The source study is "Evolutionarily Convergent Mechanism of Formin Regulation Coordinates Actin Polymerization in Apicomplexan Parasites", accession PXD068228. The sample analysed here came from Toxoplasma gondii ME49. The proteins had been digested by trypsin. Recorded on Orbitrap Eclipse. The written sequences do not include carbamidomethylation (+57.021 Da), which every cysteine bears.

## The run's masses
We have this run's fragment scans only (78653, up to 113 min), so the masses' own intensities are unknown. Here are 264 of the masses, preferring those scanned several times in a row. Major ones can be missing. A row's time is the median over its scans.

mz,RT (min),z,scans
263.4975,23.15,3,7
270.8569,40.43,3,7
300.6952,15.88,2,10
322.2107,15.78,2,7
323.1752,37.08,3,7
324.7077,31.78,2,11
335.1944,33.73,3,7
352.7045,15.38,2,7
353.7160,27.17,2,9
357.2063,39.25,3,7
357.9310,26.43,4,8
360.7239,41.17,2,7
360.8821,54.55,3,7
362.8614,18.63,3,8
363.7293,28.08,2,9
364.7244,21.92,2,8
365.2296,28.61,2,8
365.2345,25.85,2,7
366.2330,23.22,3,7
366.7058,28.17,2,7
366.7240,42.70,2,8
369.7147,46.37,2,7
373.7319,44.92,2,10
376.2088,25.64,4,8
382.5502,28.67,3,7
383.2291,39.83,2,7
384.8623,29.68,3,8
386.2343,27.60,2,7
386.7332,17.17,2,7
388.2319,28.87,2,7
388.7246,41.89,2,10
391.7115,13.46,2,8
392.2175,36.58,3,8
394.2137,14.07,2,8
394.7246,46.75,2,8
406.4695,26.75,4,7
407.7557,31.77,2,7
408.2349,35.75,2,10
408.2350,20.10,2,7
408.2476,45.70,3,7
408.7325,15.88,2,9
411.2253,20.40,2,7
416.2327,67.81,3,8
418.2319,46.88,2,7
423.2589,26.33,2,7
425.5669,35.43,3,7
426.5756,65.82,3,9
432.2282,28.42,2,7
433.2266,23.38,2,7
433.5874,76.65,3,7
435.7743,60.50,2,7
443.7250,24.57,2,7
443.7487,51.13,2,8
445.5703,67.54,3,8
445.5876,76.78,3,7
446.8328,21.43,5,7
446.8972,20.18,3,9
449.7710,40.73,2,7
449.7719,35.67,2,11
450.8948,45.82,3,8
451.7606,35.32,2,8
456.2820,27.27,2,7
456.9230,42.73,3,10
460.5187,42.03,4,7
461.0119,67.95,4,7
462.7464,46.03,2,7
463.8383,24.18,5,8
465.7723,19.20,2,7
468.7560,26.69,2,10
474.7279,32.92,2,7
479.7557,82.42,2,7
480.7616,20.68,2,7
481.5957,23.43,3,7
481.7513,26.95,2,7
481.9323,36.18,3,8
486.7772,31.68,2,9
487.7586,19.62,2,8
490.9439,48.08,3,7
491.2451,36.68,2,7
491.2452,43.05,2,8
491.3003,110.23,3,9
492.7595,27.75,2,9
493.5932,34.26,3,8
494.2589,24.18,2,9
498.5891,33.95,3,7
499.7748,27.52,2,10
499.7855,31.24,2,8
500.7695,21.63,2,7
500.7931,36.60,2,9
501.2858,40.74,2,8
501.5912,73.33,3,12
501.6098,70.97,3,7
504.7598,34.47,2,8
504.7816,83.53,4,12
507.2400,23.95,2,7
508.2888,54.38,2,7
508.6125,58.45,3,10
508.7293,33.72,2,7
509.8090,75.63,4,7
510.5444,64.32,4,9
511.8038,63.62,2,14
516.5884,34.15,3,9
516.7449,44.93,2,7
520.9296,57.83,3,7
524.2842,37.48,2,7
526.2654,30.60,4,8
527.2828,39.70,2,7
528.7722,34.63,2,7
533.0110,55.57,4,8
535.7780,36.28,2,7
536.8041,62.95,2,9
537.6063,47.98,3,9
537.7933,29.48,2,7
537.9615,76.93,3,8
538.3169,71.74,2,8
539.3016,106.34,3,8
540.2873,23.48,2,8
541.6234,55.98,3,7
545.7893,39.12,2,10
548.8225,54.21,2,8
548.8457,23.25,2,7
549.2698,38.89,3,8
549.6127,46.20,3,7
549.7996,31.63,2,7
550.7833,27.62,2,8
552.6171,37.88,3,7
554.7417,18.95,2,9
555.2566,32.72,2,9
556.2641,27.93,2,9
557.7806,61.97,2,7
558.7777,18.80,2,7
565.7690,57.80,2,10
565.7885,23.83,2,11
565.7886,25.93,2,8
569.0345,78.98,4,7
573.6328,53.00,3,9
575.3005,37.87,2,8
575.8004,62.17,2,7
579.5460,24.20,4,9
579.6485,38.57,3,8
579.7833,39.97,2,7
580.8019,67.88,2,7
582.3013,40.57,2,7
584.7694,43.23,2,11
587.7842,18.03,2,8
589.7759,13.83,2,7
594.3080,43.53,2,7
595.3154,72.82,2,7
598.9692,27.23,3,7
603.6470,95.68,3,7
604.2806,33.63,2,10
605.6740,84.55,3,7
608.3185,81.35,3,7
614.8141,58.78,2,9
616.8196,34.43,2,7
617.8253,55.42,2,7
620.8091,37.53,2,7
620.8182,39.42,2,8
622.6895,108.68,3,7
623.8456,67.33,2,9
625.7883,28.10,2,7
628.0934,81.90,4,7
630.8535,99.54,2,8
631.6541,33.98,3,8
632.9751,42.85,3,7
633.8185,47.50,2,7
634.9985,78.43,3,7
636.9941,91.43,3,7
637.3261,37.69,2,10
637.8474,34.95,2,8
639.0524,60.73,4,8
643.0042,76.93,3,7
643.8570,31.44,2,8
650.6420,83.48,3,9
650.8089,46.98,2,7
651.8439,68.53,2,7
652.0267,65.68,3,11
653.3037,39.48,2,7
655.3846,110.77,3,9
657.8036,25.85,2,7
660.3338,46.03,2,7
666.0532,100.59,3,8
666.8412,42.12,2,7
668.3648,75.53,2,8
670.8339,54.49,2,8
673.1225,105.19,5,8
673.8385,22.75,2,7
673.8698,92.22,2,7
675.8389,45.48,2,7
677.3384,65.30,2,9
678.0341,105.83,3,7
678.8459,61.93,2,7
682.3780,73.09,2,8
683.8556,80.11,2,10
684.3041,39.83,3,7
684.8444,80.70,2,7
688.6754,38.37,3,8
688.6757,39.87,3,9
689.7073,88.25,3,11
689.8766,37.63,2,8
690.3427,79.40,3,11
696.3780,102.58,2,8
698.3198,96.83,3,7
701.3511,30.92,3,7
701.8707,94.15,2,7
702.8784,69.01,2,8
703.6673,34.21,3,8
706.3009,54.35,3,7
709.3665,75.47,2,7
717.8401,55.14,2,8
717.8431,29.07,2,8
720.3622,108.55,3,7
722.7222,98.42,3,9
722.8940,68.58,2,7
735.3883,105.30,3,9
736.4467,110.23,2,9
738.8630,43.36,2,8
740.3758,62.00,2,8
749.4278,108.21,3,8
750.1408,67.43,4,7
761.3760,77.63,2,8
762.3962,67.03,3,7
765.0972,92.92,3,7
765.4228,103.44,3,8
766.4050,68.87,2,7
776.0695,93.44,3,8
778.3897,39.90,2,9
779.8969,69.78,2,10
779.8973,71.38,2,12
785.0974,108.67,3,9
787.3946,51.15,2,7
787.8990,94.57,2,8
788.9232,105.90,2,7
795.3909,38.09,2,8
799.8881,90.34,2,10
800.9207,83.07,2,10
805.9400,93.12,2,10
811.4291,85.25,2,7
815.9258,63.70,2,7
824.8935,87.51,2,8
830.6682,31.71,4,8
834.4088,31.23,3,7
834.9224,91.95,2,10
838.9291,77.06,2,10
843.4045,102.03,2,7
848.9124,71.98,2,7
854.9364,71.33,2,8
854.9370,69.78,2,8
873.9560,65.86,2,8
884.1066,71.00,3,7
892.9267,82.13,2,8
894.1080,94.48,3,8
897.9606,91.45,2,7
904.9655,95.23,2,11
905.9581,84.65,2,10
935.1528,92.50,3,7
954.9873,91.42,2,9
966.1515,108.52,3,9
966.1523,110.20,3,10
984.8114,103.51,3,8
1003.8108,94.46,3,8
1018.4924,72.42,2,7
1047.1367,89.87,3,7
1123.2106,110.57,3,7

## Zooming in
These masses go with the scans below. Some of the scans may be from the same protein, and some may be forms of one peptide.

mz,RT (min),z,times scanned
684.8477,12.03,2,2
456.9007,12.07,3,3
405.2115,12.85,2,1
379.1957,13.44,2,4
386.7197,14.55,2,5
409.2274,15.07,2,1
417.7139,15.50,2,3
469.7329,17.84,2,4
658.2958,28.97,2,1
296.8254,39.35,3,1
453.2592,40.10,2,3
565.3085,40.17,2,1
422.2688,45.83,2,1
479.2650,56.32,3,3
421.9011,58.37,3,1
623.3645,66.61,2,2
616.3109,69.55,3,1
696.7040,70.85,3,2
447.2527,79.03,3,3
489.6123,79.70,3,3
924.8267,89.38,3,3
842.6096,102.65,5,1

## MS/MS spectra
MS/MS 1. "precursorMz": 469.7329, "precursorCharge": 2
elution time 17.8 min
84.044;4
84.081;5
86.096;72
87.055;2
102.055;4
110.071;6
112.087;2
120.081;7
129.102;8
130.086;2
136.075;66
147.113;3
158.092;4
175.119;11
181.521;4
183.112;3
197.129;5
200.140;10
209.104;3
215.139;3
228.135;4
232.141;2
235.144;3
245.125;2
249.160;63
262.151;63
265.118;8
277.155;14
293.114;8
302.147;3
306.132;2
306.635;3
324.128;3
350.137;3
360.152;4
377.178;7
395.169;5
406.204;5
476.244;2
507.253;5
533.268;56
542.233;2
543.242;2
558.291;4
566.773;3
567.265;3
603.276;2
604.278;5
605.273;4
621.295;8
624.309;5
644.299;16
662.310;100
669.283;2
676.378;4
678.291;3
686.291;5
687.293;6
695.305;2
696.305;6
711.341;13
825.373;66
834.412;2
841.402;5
Best candidate: IYEGVDSR - confident, 99%
From: Uncharacterized protein (TGME49_245450, A0A125YKF9)
Fragment assignments: 84.044: E-H2O immonium | 86.096: L/I immonium | 102.055: E immonium | 112.087: R-NH3 immonium | 136.075: Y immonium | 158.092: y1-NH3 | 175.119: y1 | 245.125: y2-NH3 | 249.160: a2 | 262.151: y2 | 265.118: YE-CO internal | 277.155: b2 | 293.114: YE internal | 350.137: YEG internal | 360.152: y3-NH3 | 377.178: y3 | 476.244: y4 | 533.268: y5 | 644.299: y6-H2O | 662.310: y6 | 825.373: y7

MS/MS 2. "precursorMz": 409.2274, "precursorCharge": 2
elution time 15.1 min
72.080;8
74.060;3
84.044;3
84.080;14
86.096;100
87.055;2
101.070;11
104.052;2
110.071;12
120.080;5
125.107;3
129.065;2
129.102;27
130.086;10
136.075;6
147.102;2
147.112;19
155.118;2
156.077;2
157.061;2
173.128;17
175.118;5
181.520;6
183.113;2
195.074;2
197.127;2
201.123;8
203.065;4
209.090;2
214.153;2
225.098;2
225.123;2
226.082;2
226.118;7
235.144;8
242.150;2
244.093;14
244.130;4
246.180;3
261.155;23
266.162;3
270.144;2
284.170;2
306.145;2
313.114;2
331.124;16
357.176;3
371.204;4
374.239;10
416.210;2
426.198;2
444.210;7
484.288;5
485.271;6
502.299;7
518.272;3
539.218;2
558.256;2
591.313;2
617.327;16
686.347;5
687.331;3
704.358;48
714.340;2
Best candidate: LSDQLNK - probable, 90%
From: Eukaryotic initiation factor-3, subunit 5, putative (TGME49_228190, A0A125YGE0)
Fragment assignments: 84.044: Q-NH3 immonium | 84.080: K-NH3 immonium | 86.096: L/I immonium | 87.055: N immonium | 101.070: Q immonium | 129.102: y1-H2O | 130.086: y1-NH3 | 147.112: y1 | 173.128: a2 | 183.113: b2-H2O | 201.123: b2 | 203.065: SD internal | 214.153: QL-CO internal | 242.150: QL internal | 244.093: DQ internal | 244.130: y2-NH3 | 261.155: y2 | 313.114: SDQ-H2O internal | 331.124: SDQ internal | 357.176: DQL internal | 374.239: y3 | 416.210: a4 | 426.198: b4-H2O | 444.210: b4 | 484.288: y4-H2O | 485.271: y4-NH3 | 502.299: y4 | 617.327: y5 | 686.347: y6-H2O | 687.331: y6-NH3 | 704.358: y6

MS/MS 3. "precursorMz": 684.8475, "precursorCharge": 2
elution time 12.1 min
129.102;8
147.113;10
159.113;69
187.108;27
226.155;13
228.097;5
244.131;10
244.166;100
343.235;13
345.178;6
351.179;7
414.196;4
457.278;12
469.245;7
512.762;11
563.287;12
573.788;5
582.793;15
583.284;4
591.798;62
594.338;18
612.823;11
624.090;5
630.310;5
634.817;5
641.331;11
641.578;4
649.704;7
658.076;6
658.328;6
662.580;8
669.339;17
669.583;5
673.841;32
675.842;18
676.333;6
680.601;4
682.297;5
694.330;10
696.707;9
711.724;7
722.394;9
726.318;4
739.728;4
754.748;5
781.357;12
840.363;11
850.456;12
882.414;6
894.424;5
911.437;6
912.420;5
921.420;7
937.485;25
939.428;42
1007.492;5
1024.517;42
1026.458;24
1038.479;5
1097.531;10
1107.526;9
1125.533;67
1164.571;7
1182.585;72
Best candidate: SVGTSSQQHNVPK - confident, 99%
From: Eukaryotic initiation factor-3, subunit 5, putative (TGME49_228190, A0A125YGE0)
Fragment assignments: 129.102: y1-H2O | 147.113: y1 | 159.113: a2 | 187.108: b2 | 226.155: y2-H2O | 244.131: b3 | 244.166: y2 | 343.235: y3 | 345.178: b4 | 351.179: HNV internal | 414.196: b5-H2O | 457.278: y4 | 469.245: y8++ | 512.762: y9++ | 563.287: y10++ | 582.793: y11-H2O++ | 583.284: y11-NH3++ | 591.798: y11++ | 594.338: y5 | 641.331: y12++ | 675.842: parent-H2O++ | 676.333: parent-NH3++ | 722.394: y6 | 850.456: y7 | 912.420: b9 | 937.485: y8 | 1007.492: y9-NH3 | 1024.517: y9 | 1026.458: b10 | 1097.531: a11 | 1107.526: b11-H2O | 1125.533: b11 | 1164.571: y11-H2O | 1182.585: y11

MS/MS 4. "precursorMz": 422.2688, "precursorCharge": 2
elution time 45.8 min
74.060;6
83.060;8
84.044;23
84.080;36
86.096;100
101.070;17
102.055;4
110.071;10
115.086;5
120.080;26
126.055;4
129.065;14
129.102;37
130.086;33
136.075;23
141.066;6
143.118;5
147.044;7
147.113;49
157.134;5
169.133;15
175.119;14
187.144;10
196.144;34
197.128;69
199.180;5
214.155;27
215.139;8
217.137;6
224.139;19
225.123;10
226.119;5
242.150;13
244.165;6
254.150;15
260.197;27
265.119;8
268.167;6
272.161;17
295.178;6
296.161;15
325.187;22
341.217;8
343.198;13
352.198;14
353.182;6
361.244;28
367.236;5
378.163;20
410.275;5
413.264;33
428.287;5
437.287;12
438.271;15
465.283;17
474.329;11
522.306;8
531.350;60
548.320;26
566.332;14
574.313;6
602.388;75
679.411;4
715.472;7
Best candidate: QLAGLTLK - confident, 99%
From: HEAT repeat-containing protein (TGME49_216590, S8ETD7)
Fragment assignments: 74.060: T immonium | 84.044: Q-NH3 immonium | 84.080: K-NH3 immonium | 86.096: L/I immonium | 101.070: a1 | 129.065: AG internal | 129.102: y1-H2O | 130.086: y1-NH3 | 147.113: y1 | 187.144: LT-CO internal | 197.128: LT-H2O internal | 214.155: a2 | 215.139: LT internal | 224.139: b2-H2O | 225.123: b2-NH3 | 242.150: b2 | 254.150: GLT-H2O internal | 260.197: y2 | 272.161: GLT internal | 295.178: b3-H2O | 296.161: b3-NH3 | 343.198: AGLT internal | 352.198: b4-H2O | 353.182: b4-NH3 | 361.244: y3 | 413.264: parent-H2O++ | 465.283: b5-H2O | 474.329: y4 | 531.350: y5 | 566.332: b6-H2O | 602.388: y6 | 679.411: b7-H2O | 715.472: y7

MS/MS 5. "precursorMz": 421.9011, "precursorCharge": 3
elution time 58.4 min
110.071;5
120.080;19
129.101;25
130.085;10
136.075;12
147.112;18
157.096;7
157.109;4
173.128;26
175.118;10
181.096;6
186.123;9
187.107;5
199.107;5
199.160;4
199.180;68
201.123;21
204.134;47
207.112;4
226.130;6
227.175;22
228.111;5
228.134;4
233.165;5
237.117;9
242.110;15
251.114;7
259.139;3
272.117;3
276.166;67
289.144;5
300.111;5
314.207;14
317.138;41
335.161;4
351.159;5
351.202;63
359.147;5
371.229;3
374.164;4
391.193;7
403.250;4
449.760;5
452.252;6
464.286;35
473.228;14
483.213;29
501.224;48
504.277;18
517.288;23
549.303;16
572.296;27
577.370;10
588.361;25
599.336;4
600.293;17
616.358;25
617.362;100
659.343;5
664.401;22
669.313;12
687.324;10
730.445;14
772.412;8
Best candidate: RCPSVSLLFGK - confident, 99%
From: Uncharacterized protein (TGME49_245450, A0A125YKF9)
Fragment assignments: 120.080: F immonium | 129.101: y1-H2O | 130.085: y1-NH3 | 147.112: y1 | 186.123: y2-H2O | 187.107: y2-NH3 | 204.134: y2 | 242.110: b4-H2O++ | 251.114: b4++ | 289.144: a2 | 300.111: b2-NH3 | 314.207: SLL internal | 317.138: b2 | 335.161: b6-H2O++ | 351.202: y3 | 464.286: y4 | 473.228: a4 | 483.213: b4-H2O | 501.224: b4 | 572.296: a5 | 577.370: y5 | 600.293: b5 | 664.401: y6 | 669.313: b6-H2O | 687.324: b6

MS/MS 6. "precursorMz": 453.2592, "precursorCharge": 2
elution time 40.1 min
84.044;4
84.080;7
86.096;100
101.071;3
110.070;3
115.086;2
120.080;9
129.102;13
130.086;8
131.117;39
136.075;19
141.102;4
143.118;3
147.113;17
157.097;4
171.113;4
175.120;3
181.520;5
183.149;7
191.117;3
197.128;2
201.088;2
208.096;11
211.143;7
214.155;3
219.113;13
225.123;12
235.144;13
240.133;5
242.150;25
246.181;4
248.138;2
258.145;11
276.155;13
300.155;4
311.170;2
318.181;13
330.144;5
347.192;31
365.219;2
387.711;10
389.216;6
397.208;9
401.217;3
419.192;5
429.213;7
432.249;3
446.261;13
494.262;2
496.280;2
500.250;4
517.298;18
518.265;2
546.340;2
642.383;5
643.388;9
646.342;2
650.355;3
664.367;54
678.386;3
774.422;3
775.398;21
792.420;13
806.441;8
Best candidate: LQFAVAEK - confident, 99%
From: Eukaryotic initiation factor-3, subunit 5, putative (TGME49_228190, A0A125YGE0)
Fragment assignments: 84.044: E-H2O immonium | 84.080: K-NH3 immonium | 86.096: L/I immonium | 101.071: Q immonium | 120.080: F immonium | 129.102: y1-H2O | 130.086: y1-NH3 | 143.118: AV-CO internal | 147.113: y1 | 171.113: AV internal | 191.117: FA-CO internal | 201.088: AE internal | 214.155: a2 | 219.113: FA internal | 225.123: b2-NH3 | 242.150: b2 | 258.145: y2-H2O | 276.155: y2 | 300.155: VAE internal | 318.181: FAV internal | 347.192: y3 | 387.711: y7-H2O++ | 389.216: b3 | 446.261: y4 | 517.298: y5 | 664.367: y6 | 775.398: y7-NH3 | 792.420: y7

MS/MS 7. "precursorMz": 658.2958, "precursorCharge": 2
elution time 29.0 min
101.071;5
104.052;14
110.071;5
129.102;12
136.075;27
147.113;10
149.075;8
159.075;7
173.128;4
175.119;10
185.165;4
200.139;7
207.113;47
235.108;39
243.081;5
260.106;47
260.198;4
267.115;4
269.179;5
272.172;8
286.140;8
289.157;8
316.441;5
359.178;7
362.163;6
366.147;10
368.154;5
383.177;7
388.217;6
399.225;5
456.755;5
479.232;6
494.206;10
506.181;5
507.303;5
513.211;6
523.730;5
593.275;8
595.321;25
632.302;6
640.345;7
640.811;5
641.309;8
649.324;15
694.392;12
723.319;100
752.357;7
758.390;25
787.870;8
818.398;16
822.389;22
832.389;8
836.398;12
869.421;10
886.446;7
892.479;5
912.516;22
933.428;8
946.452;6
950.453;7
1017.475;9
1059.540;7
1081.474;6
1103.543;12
Best candidate: AYMQVPM[+15.9949]NM[+15.9949]AK - confident, 99%
From: Eukaryotic initiation factor-3, subunit 5, putative (TGME49_228190, A0A125YGE0)
Fragment assignments: 101.071: Q immonium | 104.052: M immonium | 129.102: y1-H2O | 136.075: Y immonium | 147.113: y1 | 200.139: y2-H2O | 207.113: a2 | 235.108: b2 | 260.106: MQ internal | 359.178: MQV internal | 362.163: y6++ | 366.147: b3 | 479.232: y4 | 494.206: b4 | 593.275: b5 | 723.319: y6 | 758.390: y7-CH4SO | 822.389: y7 | 886.446: y8-CH4SO | 933.428: y8-NH3 | 950.453: y8 | 1081.474: y9

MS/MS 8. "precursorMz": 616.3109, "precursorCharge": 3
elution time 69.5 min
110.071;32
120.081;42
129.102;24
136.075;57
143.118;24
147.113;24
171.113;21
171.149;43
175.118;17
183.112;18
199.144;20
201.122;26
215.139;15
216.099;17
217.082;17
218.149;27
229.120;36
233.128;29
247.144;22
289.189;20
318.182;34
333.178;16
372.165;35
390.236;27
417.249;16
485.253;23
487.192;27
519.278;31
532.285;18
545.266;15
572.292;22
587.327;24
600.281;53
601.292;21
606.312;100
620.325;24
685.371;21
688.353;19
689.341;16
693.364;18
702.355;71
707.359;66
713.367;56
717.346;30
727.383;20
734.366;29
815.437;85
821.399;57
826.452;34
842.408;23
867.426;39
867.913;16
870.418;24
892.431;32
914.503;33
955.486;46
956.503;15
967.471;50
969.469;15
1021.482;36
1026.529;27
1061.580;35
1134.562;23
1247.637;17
Best candidate: LDAYHLLEASQSETAAK - confident, 99%
From: Uncharacterized protein (TGME49_245450, A0A125YKF9)
Fragment assignments: 110.071: H immonium | 129.102: y1-H2O | 136.075: Y immonium | 147.113: y1 | 201.122: a2 | 216.099: SQ internal | 217.082: SE internal | 218.149: y2 | 229.120: b2 | 289.189: y3 | 372.165: AYH internal | 390.236: y4 | 485.253: AYHL internal | 487.192: DAYH internal | 519.278: y5 | 600.281: b5 | 606.312: y6 | 685.371: a6 | 713.367: b6 | 717.346: y7-NH3 | 734.366: y7 | 821.399: y8 | 826.452: b7 | 842.408: b16-NH3++ | 867.426: y16++ | 892.431: y9 | 955.486: b8 | 1021.482: y10 | 1026.529: b9 | 1134.562: y11 | 1247.637: y12

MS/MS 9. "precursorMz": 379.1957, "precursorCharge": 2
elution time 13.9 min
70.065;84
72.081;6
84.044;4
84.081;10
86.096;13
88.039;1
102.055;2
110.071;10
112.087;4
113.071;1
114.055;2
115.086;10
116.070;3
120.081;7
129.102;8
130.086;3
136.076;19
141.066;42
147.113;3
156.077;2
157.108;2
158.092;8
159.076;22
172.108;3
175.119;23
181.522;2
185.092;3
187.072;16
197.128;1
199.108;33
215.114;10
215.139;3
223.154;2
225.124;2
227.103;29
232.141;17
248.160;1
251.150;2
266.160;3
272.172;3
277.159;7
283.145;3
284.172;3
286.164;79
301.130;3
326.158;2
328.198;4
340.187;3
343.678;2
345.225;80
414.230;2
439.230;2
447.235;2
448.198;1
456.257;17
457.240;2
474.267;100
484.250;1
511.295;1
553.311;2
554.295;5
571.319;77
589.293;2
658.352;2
Best candidate: ADPEIGR - probable, 95%
From: Eukaryotic initiation factor-3, subunit 5, putative (TGME49_228190, A0A125YGE0)
Fragment assignments: 70.065: P immonium | 84.044: E-H2O immonium | 86.096: L/I immonium | 88.039: D immonium | 102.055: E immonium | 112.087: R-NH3 immonium | 157.108: y1-H2O | 158.092: y1-NH3 | 159.076: a2 | 175.119: y1 | 187.072: b2 | 199.108: PE-CO internal | 215.114: y2-NH3 | 227.103: PE internal | 232.141: y2 | 277.159: y5-H2O++ | 286.164: y5++ | 328.198: y3-NH3 | 340.187: PEI internal | 343.678: y6++ | 345.225: y3 | 456.257: y4-H2O | 457.240: y4-NH3 | 474.267: y4 | 553.311: y5-H2O | 554.295: y5-NH3 | 571.319: y5

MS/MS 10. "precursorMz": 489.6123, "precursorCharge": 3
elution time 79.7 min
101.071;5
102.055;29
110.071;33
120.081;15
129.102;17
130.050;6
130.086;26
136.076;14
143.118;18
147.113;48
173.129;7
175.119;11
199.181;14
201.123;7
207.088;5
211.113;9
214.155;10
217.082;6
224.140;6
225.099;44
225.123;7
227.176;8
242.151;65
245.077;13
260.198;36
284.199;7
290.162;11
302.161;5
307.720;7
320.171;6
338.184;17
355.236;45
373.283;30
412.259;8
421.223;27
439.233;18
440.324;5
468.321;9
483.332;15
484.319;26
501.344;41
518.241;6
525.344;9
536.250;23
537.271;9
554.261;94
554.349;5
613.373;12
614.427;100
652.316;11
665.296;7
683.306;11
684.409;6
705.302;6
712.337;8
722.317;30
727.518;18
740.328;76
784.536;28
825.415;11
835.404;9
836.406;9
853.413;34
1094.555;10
Best candidate: HSLTDEGLLQIIK - confident, 99%
From: Eukaryotic initiation factor-3, subunit 5, putative (TGME49_228190, A0A125YGE0)
Fragment assignments: 101.071: Q immonium | 102.055: E immonium | 110.071: H immonium | 129.102: y1-H2O | 130.086: y1-NH3 | 147.113: y1 | 173.129: SL-CO internal | 199.181: LL-CO internal | 201.123: SL internal | 207.088: b2-H2O | 211.113: b4-H2O++ | 214.155: LQ-CO internal | 217.082: TD internal | 225.099: b2 | 227.176: LL internal | 242.151: LQ internal | 245.077: DE internal | 260.198: y2 | 284.199: GLL internal | 307.720: y5++ | 320.171: b3-H2O | 338.184: b3 | 355.236: LLQ internal | 373.283: y3 | 412.259: GLLQ internal | 421.223: b4-H2O | 439.233: b4 | 468.321: LLQI internal | 483.332: y4-H2O | 484.319: y4-NH3 | 501.344: y4 | 536.250: b5-H2O | 554.261: b5 | 614.427: y5 | 665.296: b6-H2O | 683.306: b6 | 722.317: b7-H2O | 727.518: y6 | 740.328: b7 | 784.536: y7 | 825.415: a8 | 835.404: b8-H2O | 853.413: b8 | 1094.555: b10

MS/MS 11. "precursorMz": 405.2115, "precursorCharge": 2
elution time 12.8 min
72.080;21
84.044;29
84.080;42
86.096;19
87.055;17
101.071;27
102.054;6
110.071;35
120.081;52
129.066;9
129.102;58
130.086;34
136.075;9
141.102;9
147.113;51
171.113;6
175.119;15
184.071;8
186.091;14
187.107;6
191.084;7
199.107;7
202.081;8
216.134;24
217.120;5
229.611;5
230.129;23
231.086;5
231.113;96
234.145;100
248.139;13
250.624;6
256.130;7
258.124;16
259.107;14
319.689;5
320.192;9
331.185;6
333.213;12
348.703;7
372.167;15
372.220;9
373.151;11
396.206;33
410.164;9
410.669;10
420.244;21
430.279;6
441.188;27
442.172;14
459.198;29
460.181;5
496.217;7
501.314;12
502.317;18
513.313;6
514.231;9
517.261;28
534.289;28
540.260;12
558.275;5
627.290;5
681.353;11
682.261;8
Best candidate: QFNSVSK - confident, 99%
From: Eukaryotic initiation factor-3, subunit 5, putative (TGME49_228190, A0A125YGE0)
Fragment assignments: 72.080: V immonium | 84.044: Q-NH3 immonium | 84.080: K-NH3 immonium | 87.055: N immonium | 101.071: a1 | 120.081: F immonium | 129.102: y1-H2O | 130.086: y1-NH3 | 147.113: y1 | 184.071: NS-H2O internal | 187.107: SV internal | 202.081: NS internal | 216.134: y2-H2O | 217.120: y2-NH3 | 234.145: y2 | 248.139: a2 | 258.124: b2-H2O | 259.107: b2-NH3 | 333.213: y3 | 372.167: b3-H2O | 373.151: b3-NH3 | 396.206: parent-H2O++ | 420.244: y4 | 459.198: b4-H2O | 460.181: b4-NH3 | 517.261: y5-NH3 | 534.289: y5 | 681.353: y6

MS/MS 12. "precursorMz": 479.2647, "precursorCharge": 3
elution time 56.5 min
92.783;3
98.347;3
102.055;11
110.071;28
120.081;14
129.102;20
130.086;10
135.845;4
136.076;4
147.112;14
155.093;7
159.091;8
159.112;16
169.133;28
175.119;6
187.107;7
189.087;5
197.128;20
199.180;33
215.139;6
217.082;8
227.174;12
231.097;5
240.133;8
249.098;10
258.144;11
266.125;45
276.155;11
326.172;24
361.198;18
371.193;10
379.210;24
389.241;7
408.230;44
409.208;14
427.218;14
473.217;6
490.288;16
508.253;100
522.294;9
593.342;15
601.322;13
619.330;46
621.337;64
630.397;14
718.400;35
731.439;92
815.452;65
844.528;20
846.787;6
Best candidate: HQLEIPVETIEK - confident, 99%
From: Uncharacterized protein (TGME49_245450, A0A125YKF9)
Fragment assignments: 102.055: E immonium | 110.071: H immonium | 129.102: y1-H2O | 130.086: y1-NH3 | 147.112: y1 | 169.133: PV-CO internal | 197.128: PV internal | 215.139: TI internal | 231.097: ET internal | 249.098: b2-NH3 | 258.144: y2-H2O | 266.125: b2 | 276.155: y2 | 326.172: PVE internal | 361.198: b3-H2O | 371.193: QLE internal | 379.210: b3 | 389.241: y3 | 408.230: y7++ | 427.218: PVET internal | 490.288: y4 | 508.253: b4 | 593.342: a5 | 601.322: y5-H2O | 619.330: y5 | 621.337: b5 | 718.400: parent++ | 815.452: y7

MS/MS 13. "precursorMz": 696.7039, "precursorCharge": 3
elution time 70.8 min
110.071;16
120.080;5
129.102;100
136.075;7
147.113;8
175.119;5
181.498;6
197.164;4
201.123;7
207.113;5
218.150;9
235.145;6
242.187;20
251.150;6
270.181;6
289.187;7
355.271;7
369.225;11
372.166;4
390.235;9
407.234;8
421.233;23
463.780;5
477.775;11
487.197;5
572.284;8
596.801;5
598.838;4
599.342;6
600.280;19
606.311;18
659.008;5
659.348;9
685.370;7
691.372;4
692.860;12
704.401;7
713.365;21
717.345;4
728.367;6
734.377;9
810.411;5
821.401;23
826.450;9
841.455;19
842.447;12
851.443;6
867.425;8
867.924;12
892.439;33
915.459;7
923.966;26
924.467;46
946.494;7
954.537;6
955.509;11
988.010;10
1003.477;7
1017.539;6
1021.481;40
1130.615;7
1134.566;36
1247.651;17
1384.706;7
Relative to scan 8, this peptide measures about 241.18 Da heavier. The peaks in common include scan 8's y4, y6, y8, y9, y10, y11, y12 and y16++. Moved by the same mass: that scan's b5 to 841.455 (b7 here), b6 to 954.537 (b8 here).
Best candidate: LKLDAYHLLEASQSETAAK - confident, 99%
From: Uncharacterized protein (TGME49_245450, A0A125YKF9)
Fragment assignments: 110.071: H immonium | 129.102: y1-H2O | 136.075: Y immonium | 147.113: y1 | 201.123: y2-NH3 | 218.150: y2 | 242.187: b2 | 251.150: HL internal | 289.187: y3 | 355.271: b3 | 372.166: AYH internal | 390.235: y4 | 421.233: b7++ | 477.775: b8++ | 487.197: DAYH internal | 598.838: b10++ | 599.342: b10++ isotope | 606.311: y6 | 659.008: y18+++ | 659.348: y18+++ isotope | 692.860: y13++ | 704.401: b6 | 717.345: y7-NH3 | 821.401: y8 | 841.455: b7 | 867.425: y16++ | 867.924: y16++ isotope | 892.439: y9 | 915.459: y17-NH3++ | 923.966: y17++ | 924.467: y17++ isotope | 954.537: b8 | 988.010: y18++ | 1003.477: y10-H2O | 1021.481: y10 | 1134.566: y11 | 1247.651: y12 | 1384.706: y13

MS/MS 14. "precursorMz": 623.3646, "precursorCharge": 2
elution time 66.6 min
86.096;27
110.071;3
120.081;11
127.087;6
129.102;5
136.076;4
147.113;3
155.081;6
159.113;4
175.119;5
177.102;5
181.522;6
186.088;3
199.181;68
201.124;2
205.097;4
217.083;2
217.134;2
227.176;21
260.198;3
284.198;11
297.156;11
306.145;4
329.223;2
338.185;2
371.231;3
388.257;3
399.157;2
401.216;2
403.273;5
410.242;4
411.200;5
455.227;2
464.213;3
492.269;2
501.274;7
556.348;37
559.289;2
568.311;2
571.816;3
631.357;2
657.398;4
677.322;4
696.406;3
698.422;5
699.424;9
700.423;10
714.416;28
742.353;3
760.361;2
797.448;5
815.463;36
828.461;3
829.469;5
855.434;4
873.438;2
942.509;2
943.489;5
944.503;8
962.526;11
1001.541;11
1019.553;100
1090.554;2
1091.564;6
Best candidate: LIGFTGTPAQIK - confident, 99%
From: SCO1/SenC protein (TGME49_257440, S8F0Q8)
Fragment assignments: 86.096: L/I immonium | 120.081: F immonium | 129.102: y1-H2O | 147.113: y1 | 177.102: GF-CO internal | 199.181: a2 | 205.097: GF internal | 227.176: b2 | 260.198: y2 | 284.198: b3 | 297.156: PAQ internal | 306.145: GFT internal | 371.231: y3-NH3 | 388.257: y3 | 410.242: PAQI internal | 501.274: y10-H2O++ | 556.348: y5 | 657.398: y6 | 696.406: y7-H2O | 714.416: y7 | 797.448: y8-H2O | 815.463: y8 | 962.526: y9 | 1001.541: y10-H2O | 1019.553: y10

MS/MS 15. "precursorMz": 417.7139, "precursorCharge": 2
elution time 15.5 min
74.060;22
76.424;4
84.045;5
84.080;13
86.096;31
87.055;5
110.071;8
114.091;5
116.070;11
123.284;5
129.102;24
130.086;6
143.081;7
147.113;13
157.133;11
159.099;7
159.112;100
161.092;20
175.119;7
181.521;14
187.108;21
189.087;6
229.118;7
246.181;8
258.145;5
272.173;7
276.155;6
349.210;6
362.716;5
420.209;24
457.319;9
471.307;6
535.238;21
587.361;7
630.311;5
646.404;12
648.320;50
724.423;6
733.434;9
Best candidate: SVLDGSEK - confident, 99%
From: Eukaryotic initiation factor-3, subunit 5, putative (TGME49_228190, A0A125YGE0)
Fragment assignments: 84.045: E-H2O immonium | 84.080: K-NH3 immonium | 86.096: L/I immonium | 129.102: y1-H2O | 130.086: y1-NH3 | 147.113: y1 | 159.112: a2 | 187.108: b2 | 229.118: LD internal | 258.145: y2-H2O | 276.155: y2 | 420.209: y4 | 535.238: y5 | 630.311: y6-H2O | 648.320: y6

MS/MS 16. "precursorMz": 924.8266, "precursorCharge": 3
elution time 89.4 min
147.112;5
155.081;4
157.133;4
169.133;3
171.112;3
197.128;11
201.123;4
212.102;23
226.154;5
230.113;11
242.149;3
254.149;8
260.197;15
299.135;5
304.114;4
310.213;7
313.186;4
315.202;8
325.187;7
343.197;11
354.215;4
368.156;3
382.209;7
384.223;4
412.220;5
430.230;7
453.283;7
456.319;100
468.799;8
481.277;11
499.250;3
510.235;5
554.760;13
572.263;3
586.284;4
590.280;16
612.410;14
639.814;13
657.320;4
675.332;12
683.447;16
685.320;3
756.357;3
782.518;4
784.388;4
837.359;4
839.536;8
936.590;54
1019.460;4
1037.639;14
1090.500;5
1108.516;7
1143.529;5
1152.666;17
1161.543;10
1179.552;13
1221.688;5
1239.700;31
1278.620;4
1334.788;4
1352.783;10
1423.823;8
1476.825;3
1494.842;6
Best candidate: ASALSSSSTSSAAAVAAISDTPGVAGVPVIK - confident, 99%
From: Eukaryotic initiation factor-3, subunit 5, putative (TGME49_228190, A0A125YGE0)
Fragment assignments: 147.112: y1 | 155.081: PG internal | 169.133: VP-CO internal | 171.112: AV internal | 197.128: VP internal | 201.123: LS internal | 212.102: b3-H2O | 230.113: b3 | 242.149: AAV internal | 254.149: PGV internal | 260.197: y2 | 304.114: SDT internal | 310.213: PVI internal | 313.186: AAAV internal | 315.202: a4 | 325.187: b4-H2O | 343.197: b4 | 382.209: PGVAG internal | 412.220: b5-H2O | 430.230: b5 | 456.319: y4 | 468.799: y10++ | 481.277: PGVAGV internal | 499.250: b6-H2O | 586.284: b7-H2O | 612.410: y6 | 683.447: y7 | 782.518: y8 | 839.536: y9 | 936.590: y10 | 1019.460: b12-H2O | 1037.639: y11 | 1090.500: b13-H2O | 1108.516: b13 | 1152.666: y12 | 1161.543: b14-H2O | 1179.552: b14 | 1221.688: y13-H2O | 1239.700: y13 | 1278.620: b15 | 1352.783: y14 | 1423.823: y15

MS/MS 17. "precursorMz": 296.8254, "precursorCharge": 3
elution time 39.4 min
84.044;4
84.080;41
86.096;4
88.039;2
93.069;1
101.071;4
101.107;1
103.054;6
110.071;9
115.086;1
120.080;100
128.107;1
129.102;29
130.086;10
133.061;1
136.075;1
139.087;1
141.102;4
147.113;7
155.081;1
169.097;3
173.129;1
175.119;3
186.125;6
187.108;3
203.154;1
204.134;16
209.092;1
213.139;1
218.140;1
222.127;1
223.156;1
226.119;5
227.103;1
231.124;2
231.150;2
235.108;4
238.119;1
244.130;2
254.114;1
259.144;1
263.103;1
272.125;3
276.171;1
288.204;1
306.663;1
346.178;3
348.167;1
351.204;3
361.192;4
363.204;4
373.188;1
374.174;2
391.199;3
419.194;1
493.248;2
Best candidate: FKDFFGK - confident, 98%
From: SCO1/SenC protein (TGME49_257440, S8F0Q8)
Fragment assignments: 84.080: K-NH3 immonium | 88.039: D immonium | 101.107: K immonium | 120.080: F immonium | 129.102: y1-H2O | 130.086: y1-NH3 | 147.113: y1 | 186.125: y2-H2O | 187.108: y2-NH3 | 204.134: y2 | 235.108: DF-CO internal | 244.130: KD internal | 259.144: b2-NH3 | 263.103: DF internal | 276.171: b2 | 351.204: y3 | 363.204: a3 | 373.188: b3-H2O | 374.174: b3-NH3 | 391.199: b3

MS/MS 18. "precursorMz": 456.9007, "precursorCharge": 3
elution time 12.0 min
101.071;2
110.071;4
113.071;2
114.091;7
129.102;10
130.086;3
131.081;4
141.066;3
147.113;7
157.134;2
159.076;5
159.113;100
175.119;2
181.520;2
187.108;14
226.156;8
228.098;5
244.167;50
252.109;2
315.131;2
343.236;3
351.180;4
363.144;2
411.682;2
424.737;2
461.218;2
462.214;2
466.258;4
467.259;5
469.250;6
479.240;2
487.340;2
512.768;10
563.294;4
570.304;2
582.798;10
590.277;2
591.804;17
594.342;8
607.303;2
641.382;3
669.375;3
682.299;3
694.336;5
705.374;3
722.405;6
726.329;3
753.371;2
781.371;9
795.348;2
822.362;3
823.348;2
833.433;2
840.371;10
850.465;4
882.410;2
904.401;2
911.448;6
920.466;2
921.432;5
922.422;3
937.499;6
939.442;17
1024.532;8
Same neutral mass as scan 3, at another charge and at about the same time. Shared peaks include that scan's y6, y7, y8, y8++, y9, y9++, y10++ and y11++.
Best candidate: SVGTSSQQHNVPK - confident, 99%
From: Eukaryotic initiation factor-3, subunit 5, putative (TGME49_228190, A0A125YGE0)
Fragment assignments: 101.071: Q immonium | 110.071: H immonium | 130.086: y1-NH3 | 147.113: y1 | 159.076: GT internal | 159.113: a2 | 187.108: b2 | 226.156: y2-H2O | 244.167: y2 | 343.236: y3 | 351.180: HNV internal | 469.250: y8++ | 479.240: QHNV internal | 512.768: y9++ | 563.294: y10++ | 582.798: y11-H2O++ | 591.804: y11++ | 594.342: y5 | 705.374: y6-NH3 | 722.405: y6 | 833.433: y7-NH3 | 850.465: y7 | 920.466: y8-NH3 | 937.499: y8 | 1024.532: y9

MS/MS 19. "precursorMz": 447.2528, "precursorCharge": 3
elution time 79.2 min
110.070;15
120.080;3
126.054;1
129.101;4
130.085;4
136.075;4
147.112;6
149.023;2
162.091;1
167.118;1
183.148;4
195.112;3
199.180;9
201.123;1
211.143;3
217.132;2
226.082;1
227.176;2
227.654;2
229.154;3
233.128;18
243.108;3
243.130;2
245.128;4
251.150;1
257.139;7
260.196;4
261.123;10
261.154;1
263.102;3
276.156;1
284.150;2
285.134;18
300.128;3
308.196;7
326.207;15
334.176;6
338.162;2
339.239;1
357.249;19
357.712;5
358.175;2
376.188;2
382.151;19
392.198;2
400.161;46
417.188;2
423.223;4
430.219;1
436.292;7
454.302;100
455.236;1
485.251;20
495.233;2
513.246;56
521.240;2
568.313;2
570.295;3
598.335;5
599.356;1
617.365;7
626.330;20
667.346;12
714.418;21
Best candidate: HFDILPYPPLK - confident, 99%
From: Eukaryotic initiation factor-3, subunit 5, putative (TGME49_228190, A0A125YGE0)
Fragment assignments: 110.070: H immonium | 120.080: F immonium | 129.101: y1-H2O | 130.085: y1-NH3 | 136.075: Y immonium | 147.112: y1 | 167.118: PP-CO internal | 183.148: LP-CO internal | 195.112: PP internal | 199.180: IL-CO internal | 211.143: LP internal | 227.176: IL internal | 227.654: y4++ | 233.128: PY-CO internal | 257.139: a2 | 260.196: y2 | 261.123: PY internal | 263.102: FD internal | 285.134: b2 | 308.196: PPL internal | 339.239: y3-H2O | 357.249: y3 | 357.712: y6++ | 358.175: PYP internal | 376.188: FDI internal | 382.151: b3-H2O | 400.161: b3 | 436.292: y4-H2O | 454.302: y4 | 485.251: a4 | 495.233: b4-H2O | 513.246: b4 | 568.313: PYPPL internal | 598.335: a5 | 617.365: y5 | 626.330: b5 | 714.418: y6

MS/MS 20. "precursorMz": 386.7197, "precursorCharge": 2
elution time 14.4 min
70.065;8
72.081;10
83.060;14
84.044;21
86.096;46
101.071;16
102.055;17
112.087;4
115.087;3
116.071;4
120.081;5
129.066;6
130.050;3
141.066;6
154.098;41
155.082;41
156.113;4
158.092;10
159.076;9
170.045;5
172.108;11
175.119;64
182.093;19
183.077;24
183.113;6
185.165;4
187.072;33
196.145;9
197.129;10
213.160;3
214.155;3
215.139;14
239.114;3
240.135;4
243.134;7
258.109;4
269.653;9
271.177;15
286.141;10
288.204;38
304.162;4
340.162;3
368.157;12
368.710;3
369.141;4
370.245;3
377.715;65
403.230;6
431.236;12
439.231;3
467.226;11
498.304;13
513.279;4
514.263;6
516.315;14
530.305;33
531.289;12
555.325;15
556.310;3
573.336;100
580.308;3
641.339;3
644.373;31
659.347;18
Best candidate: QAGEVLR - probable, 90%
From: RNA recognition motif-containing protein (TGME49_262620, A0A125YHM2)
Fragment assignments: 72.081: V immonium | 84.044: E-H2O immonium | 86.096: L/I immonium | 101.071: a1 | 102.055: E immonium | 112.087: R-NH3 immonium | 129.066: AG internal | 158.092: y1-NH3 | 159.076: GE-CO internal | 172.108: a2 | 175.119: y1 | 182.093: b2-H2O | 183.077: b2-NH3 | 185.165: VL-CO internal | 187.072: GE internal | 213.160: VL internal | 239.114: b3-H2O | 258.109: AGE internal | 271.177: y2-NH3 | 286.141: GEV internal | 288.204: y2 | 368.157: b4-H2O | 369.141: b4-NH3 | 370.245: y3-NH3 | 377.715: parent-H2O++ | 467.226: b5-H2O | 498.304: y4-H2O | 516.315: y4 | 555.325: y5-H2O | 556.310: y5-NH3 | 573.336: y5 | 580.308: b6-H2O | 644.373: y6

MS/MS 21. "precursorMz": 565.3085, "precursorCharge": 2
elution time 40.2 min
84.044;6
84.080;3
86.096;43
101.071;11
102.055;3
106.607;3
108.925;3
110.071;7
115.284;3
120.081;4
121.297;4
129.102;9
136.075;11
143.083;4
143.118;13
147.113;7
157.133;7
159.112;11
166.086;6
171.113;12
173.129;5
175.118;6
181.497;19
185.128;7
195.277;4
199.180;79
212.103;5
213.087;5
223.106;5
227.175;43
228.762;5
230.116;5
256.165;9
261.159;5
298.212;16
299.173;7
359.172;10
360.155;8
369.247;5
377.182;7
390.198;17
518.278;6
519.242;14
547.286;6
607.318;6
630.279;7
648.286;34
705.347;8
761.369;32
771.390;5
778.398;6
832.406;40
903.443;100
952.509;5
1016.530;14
Best candidate: LLAAIEENEK - confident, 99%
From: HEAT repeat-containing protein (TGME49_216590, S8ETD7)
Fragment assignments: 84.044: E-H2O immonium | 84.080: K-NH3 immonium | 86.096: L/I immonium | 102.055: E immonium | 129.102: y1-H2O | 143.083: AA internal | 147.113: y1 | 157.133: LA-CO internal | 185.128: LA internal | 199.180: a2 | 227.175: b2 | 256.165: LAA internal | 298.212: b3 | 369.247: b4 | 390.198: y3 | 519.242: y4 | 630.279: y5-H2O | 648.286: y5 | 761.369: y6 | 832.406: y7 | 903.443: y8 | 1016.530: y9

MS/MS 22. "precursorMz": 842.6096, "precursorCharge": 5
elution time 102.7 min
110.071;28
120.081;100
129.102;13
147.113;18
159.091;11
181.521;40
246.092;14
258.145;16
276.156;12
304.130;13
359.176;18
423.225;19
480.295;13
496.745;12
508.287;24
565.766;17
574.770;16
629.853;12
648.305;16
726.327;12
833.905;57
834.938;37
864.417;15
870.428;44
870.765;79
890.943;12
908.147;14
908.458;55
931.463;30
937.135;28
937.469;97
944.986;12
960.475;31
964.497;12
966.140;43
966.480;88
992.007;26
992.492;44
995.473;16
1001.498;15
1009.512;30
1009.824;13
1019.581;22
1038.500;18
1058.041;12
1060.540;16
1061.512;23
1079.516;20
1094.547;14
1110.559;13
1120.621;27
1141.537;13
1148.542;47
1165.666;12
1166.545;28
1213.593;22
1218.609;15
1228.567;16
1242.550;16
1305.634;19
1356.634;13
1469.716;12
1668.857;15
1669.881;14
Best candidate: GSLLHPSAGGDSSFSSLSSDVTHWQPNAEHTAEIVALFEK - probable, 90%
From: HEAT repeat-containing protein (TGME49_216590, S8ETD7)
Fragment assignments: 110.071: H immonium | 120.081: F immonium | 129.102: y1-H2O | 147.113: y1 | 159.091: W immonium | 258.145: b3 | 276.156: y2 | 423.225: y3 | 480.295: a5 | 496.745: b11++ | 508.287: b5 | 574.770: b13-H2O++ | 648.305: b14-H2O++ | 834.938: y15++ | 870.428: y23+++ | 870.765: y23+++ isotope | 937.135: y25+++ | 966.140: y26+++ | 966.480: y26+++ isotope | 992.007: y17++ | 992.492: b11 | 1019.581: y9 | 1060.540: y18++ | 1061.512: b12-H2O | 1079.516: b12 | 1120.621: y10 | 1148.542: b13-H2O | 1166.545: b13 | 1668.857: y15

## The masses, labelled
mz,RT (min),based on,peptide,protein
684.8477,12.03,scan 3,SVGTSSQQHNVPK,"Eukaryotic initiation factor-3, subunit 5, putative (A0A125YGE0)"
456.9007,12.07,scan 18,SVGTSSQQHNVPK,"Eukaryotic initiation factor-3, subunit 5, putative (A0A125YGE0)"
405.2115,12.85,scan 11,QFNSVSK,"Eukaryotic initiation factor-3, subunit 5, putative (A0A125YGE0)"
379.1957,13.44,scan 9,ADPEIGR,"Eukaryotic initiation factor-3, subunit 5, putative (A0A125YGE0)"
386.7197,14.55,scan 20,QAGEVLR,RNA recognition motif-containing protein (A0A125YHM2)
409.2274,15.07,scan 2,LSDQLNK,"Eukaryotic initiation factor-3, subunit 5, putative (A0A125YGE0)"
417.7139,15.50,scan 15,SVLDGSEK,"Eukaryotic initiation factor-3, subunit 5, putative (A0A125YGE0)"
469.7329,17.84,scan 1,IYEGVDSR,Uncharacterized protein (A0A125YKF9)
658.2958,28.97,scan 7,AYMQVPM[+15.9949]NM[+15.9949]AK,"Eukaryotic initiation factor-3, subunit 5, putative (A0A125YGE0)"
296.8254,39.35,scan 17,FKDFFGK,SCO1/SenC protein (S8F0Q8)
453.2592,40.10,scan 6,LQFAVAEK,"Eukaryotic initiation factor-3, subunit 5, putative (A0A125YGE0)"
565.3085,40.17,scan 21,LLAAIEENEK,HEAT repeat-containing protein (S8ETD7)
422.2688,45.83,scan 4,QLAGLTLK,HEAT repeat-containing protein (S8ETD7)
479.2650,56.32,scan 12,HQLEIPVETIEK,Uncharacterized protein (A0A125YKF9)
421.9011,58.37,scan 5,RCPSVSLLFGK,Uncharacterized protein (A0A125YKF9)
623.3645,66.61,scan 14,LIGFTGTPAQIK,SCO1/SenC protein (S8F0Q8)
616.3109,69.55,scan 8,LDAYHLLEASQSETAAK,Uncharacterized protein (A0A125YKF9)
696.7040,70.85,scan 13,LKLDAYHLLEASQSETAAK,Uncharacterized protein (A0A125YKF9)
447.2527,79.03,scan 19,HFDILPYPPLK,"Eukaryotic initiation factor-3, subunit 5, putative (A0A125YGE0)"
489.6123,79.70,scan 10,HSLTDEGLLQIIK,"Eukaryotic initiation factor-3, subunit 5, putative (A0A125YGE0)"
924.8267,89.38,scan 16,ASALSSSSTSSAAAVAAISDTPGVAGVPVIK,"Eukaryotic initiation factor-3, subunit 5, putative (A0A125YGE0)"
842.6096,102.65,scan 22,GSLLHPSAGGDSSFSSLSSDVTHWQPNAEHTAEIVALFEK,HEAT repeat-containing protein (S8ETD7)

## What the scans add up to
- Scans 1, 5, 8, 12 and 13: 5 peptides of Uncharacterized protein (TGME49_245450, A0A125YKF9). These scans cover residues 8-18, 31-50 and 69-87 of its 134 residues.
- Scans 2, 3, 6, 7, 9, 10, 11, 15, 16, 18 and 19: 10 peptides of Eukaryotic initiation factor-3, subunit 5, putative (TGME49_228190, A0A125YGE0). These scans cover residues 8-31, 80-92, 137-143, 171-181, 226-256, 266-272, 279-293 and 333-340 of its 346 residues.
- Scans 4, 21 and 22: 3 peptides of HEAT repeat-containing protein (TGME49_216590, S8ETD7). These scans cover residues 10-49, 93-100 and 123-132 of its 1010 residues.
- Scans 14 and 17: 2 peptides of SCO1/SenC protein (TGME49_257440, S8F0Q8). These scans cover residues 461-472 and 510-516 of its 543 residues.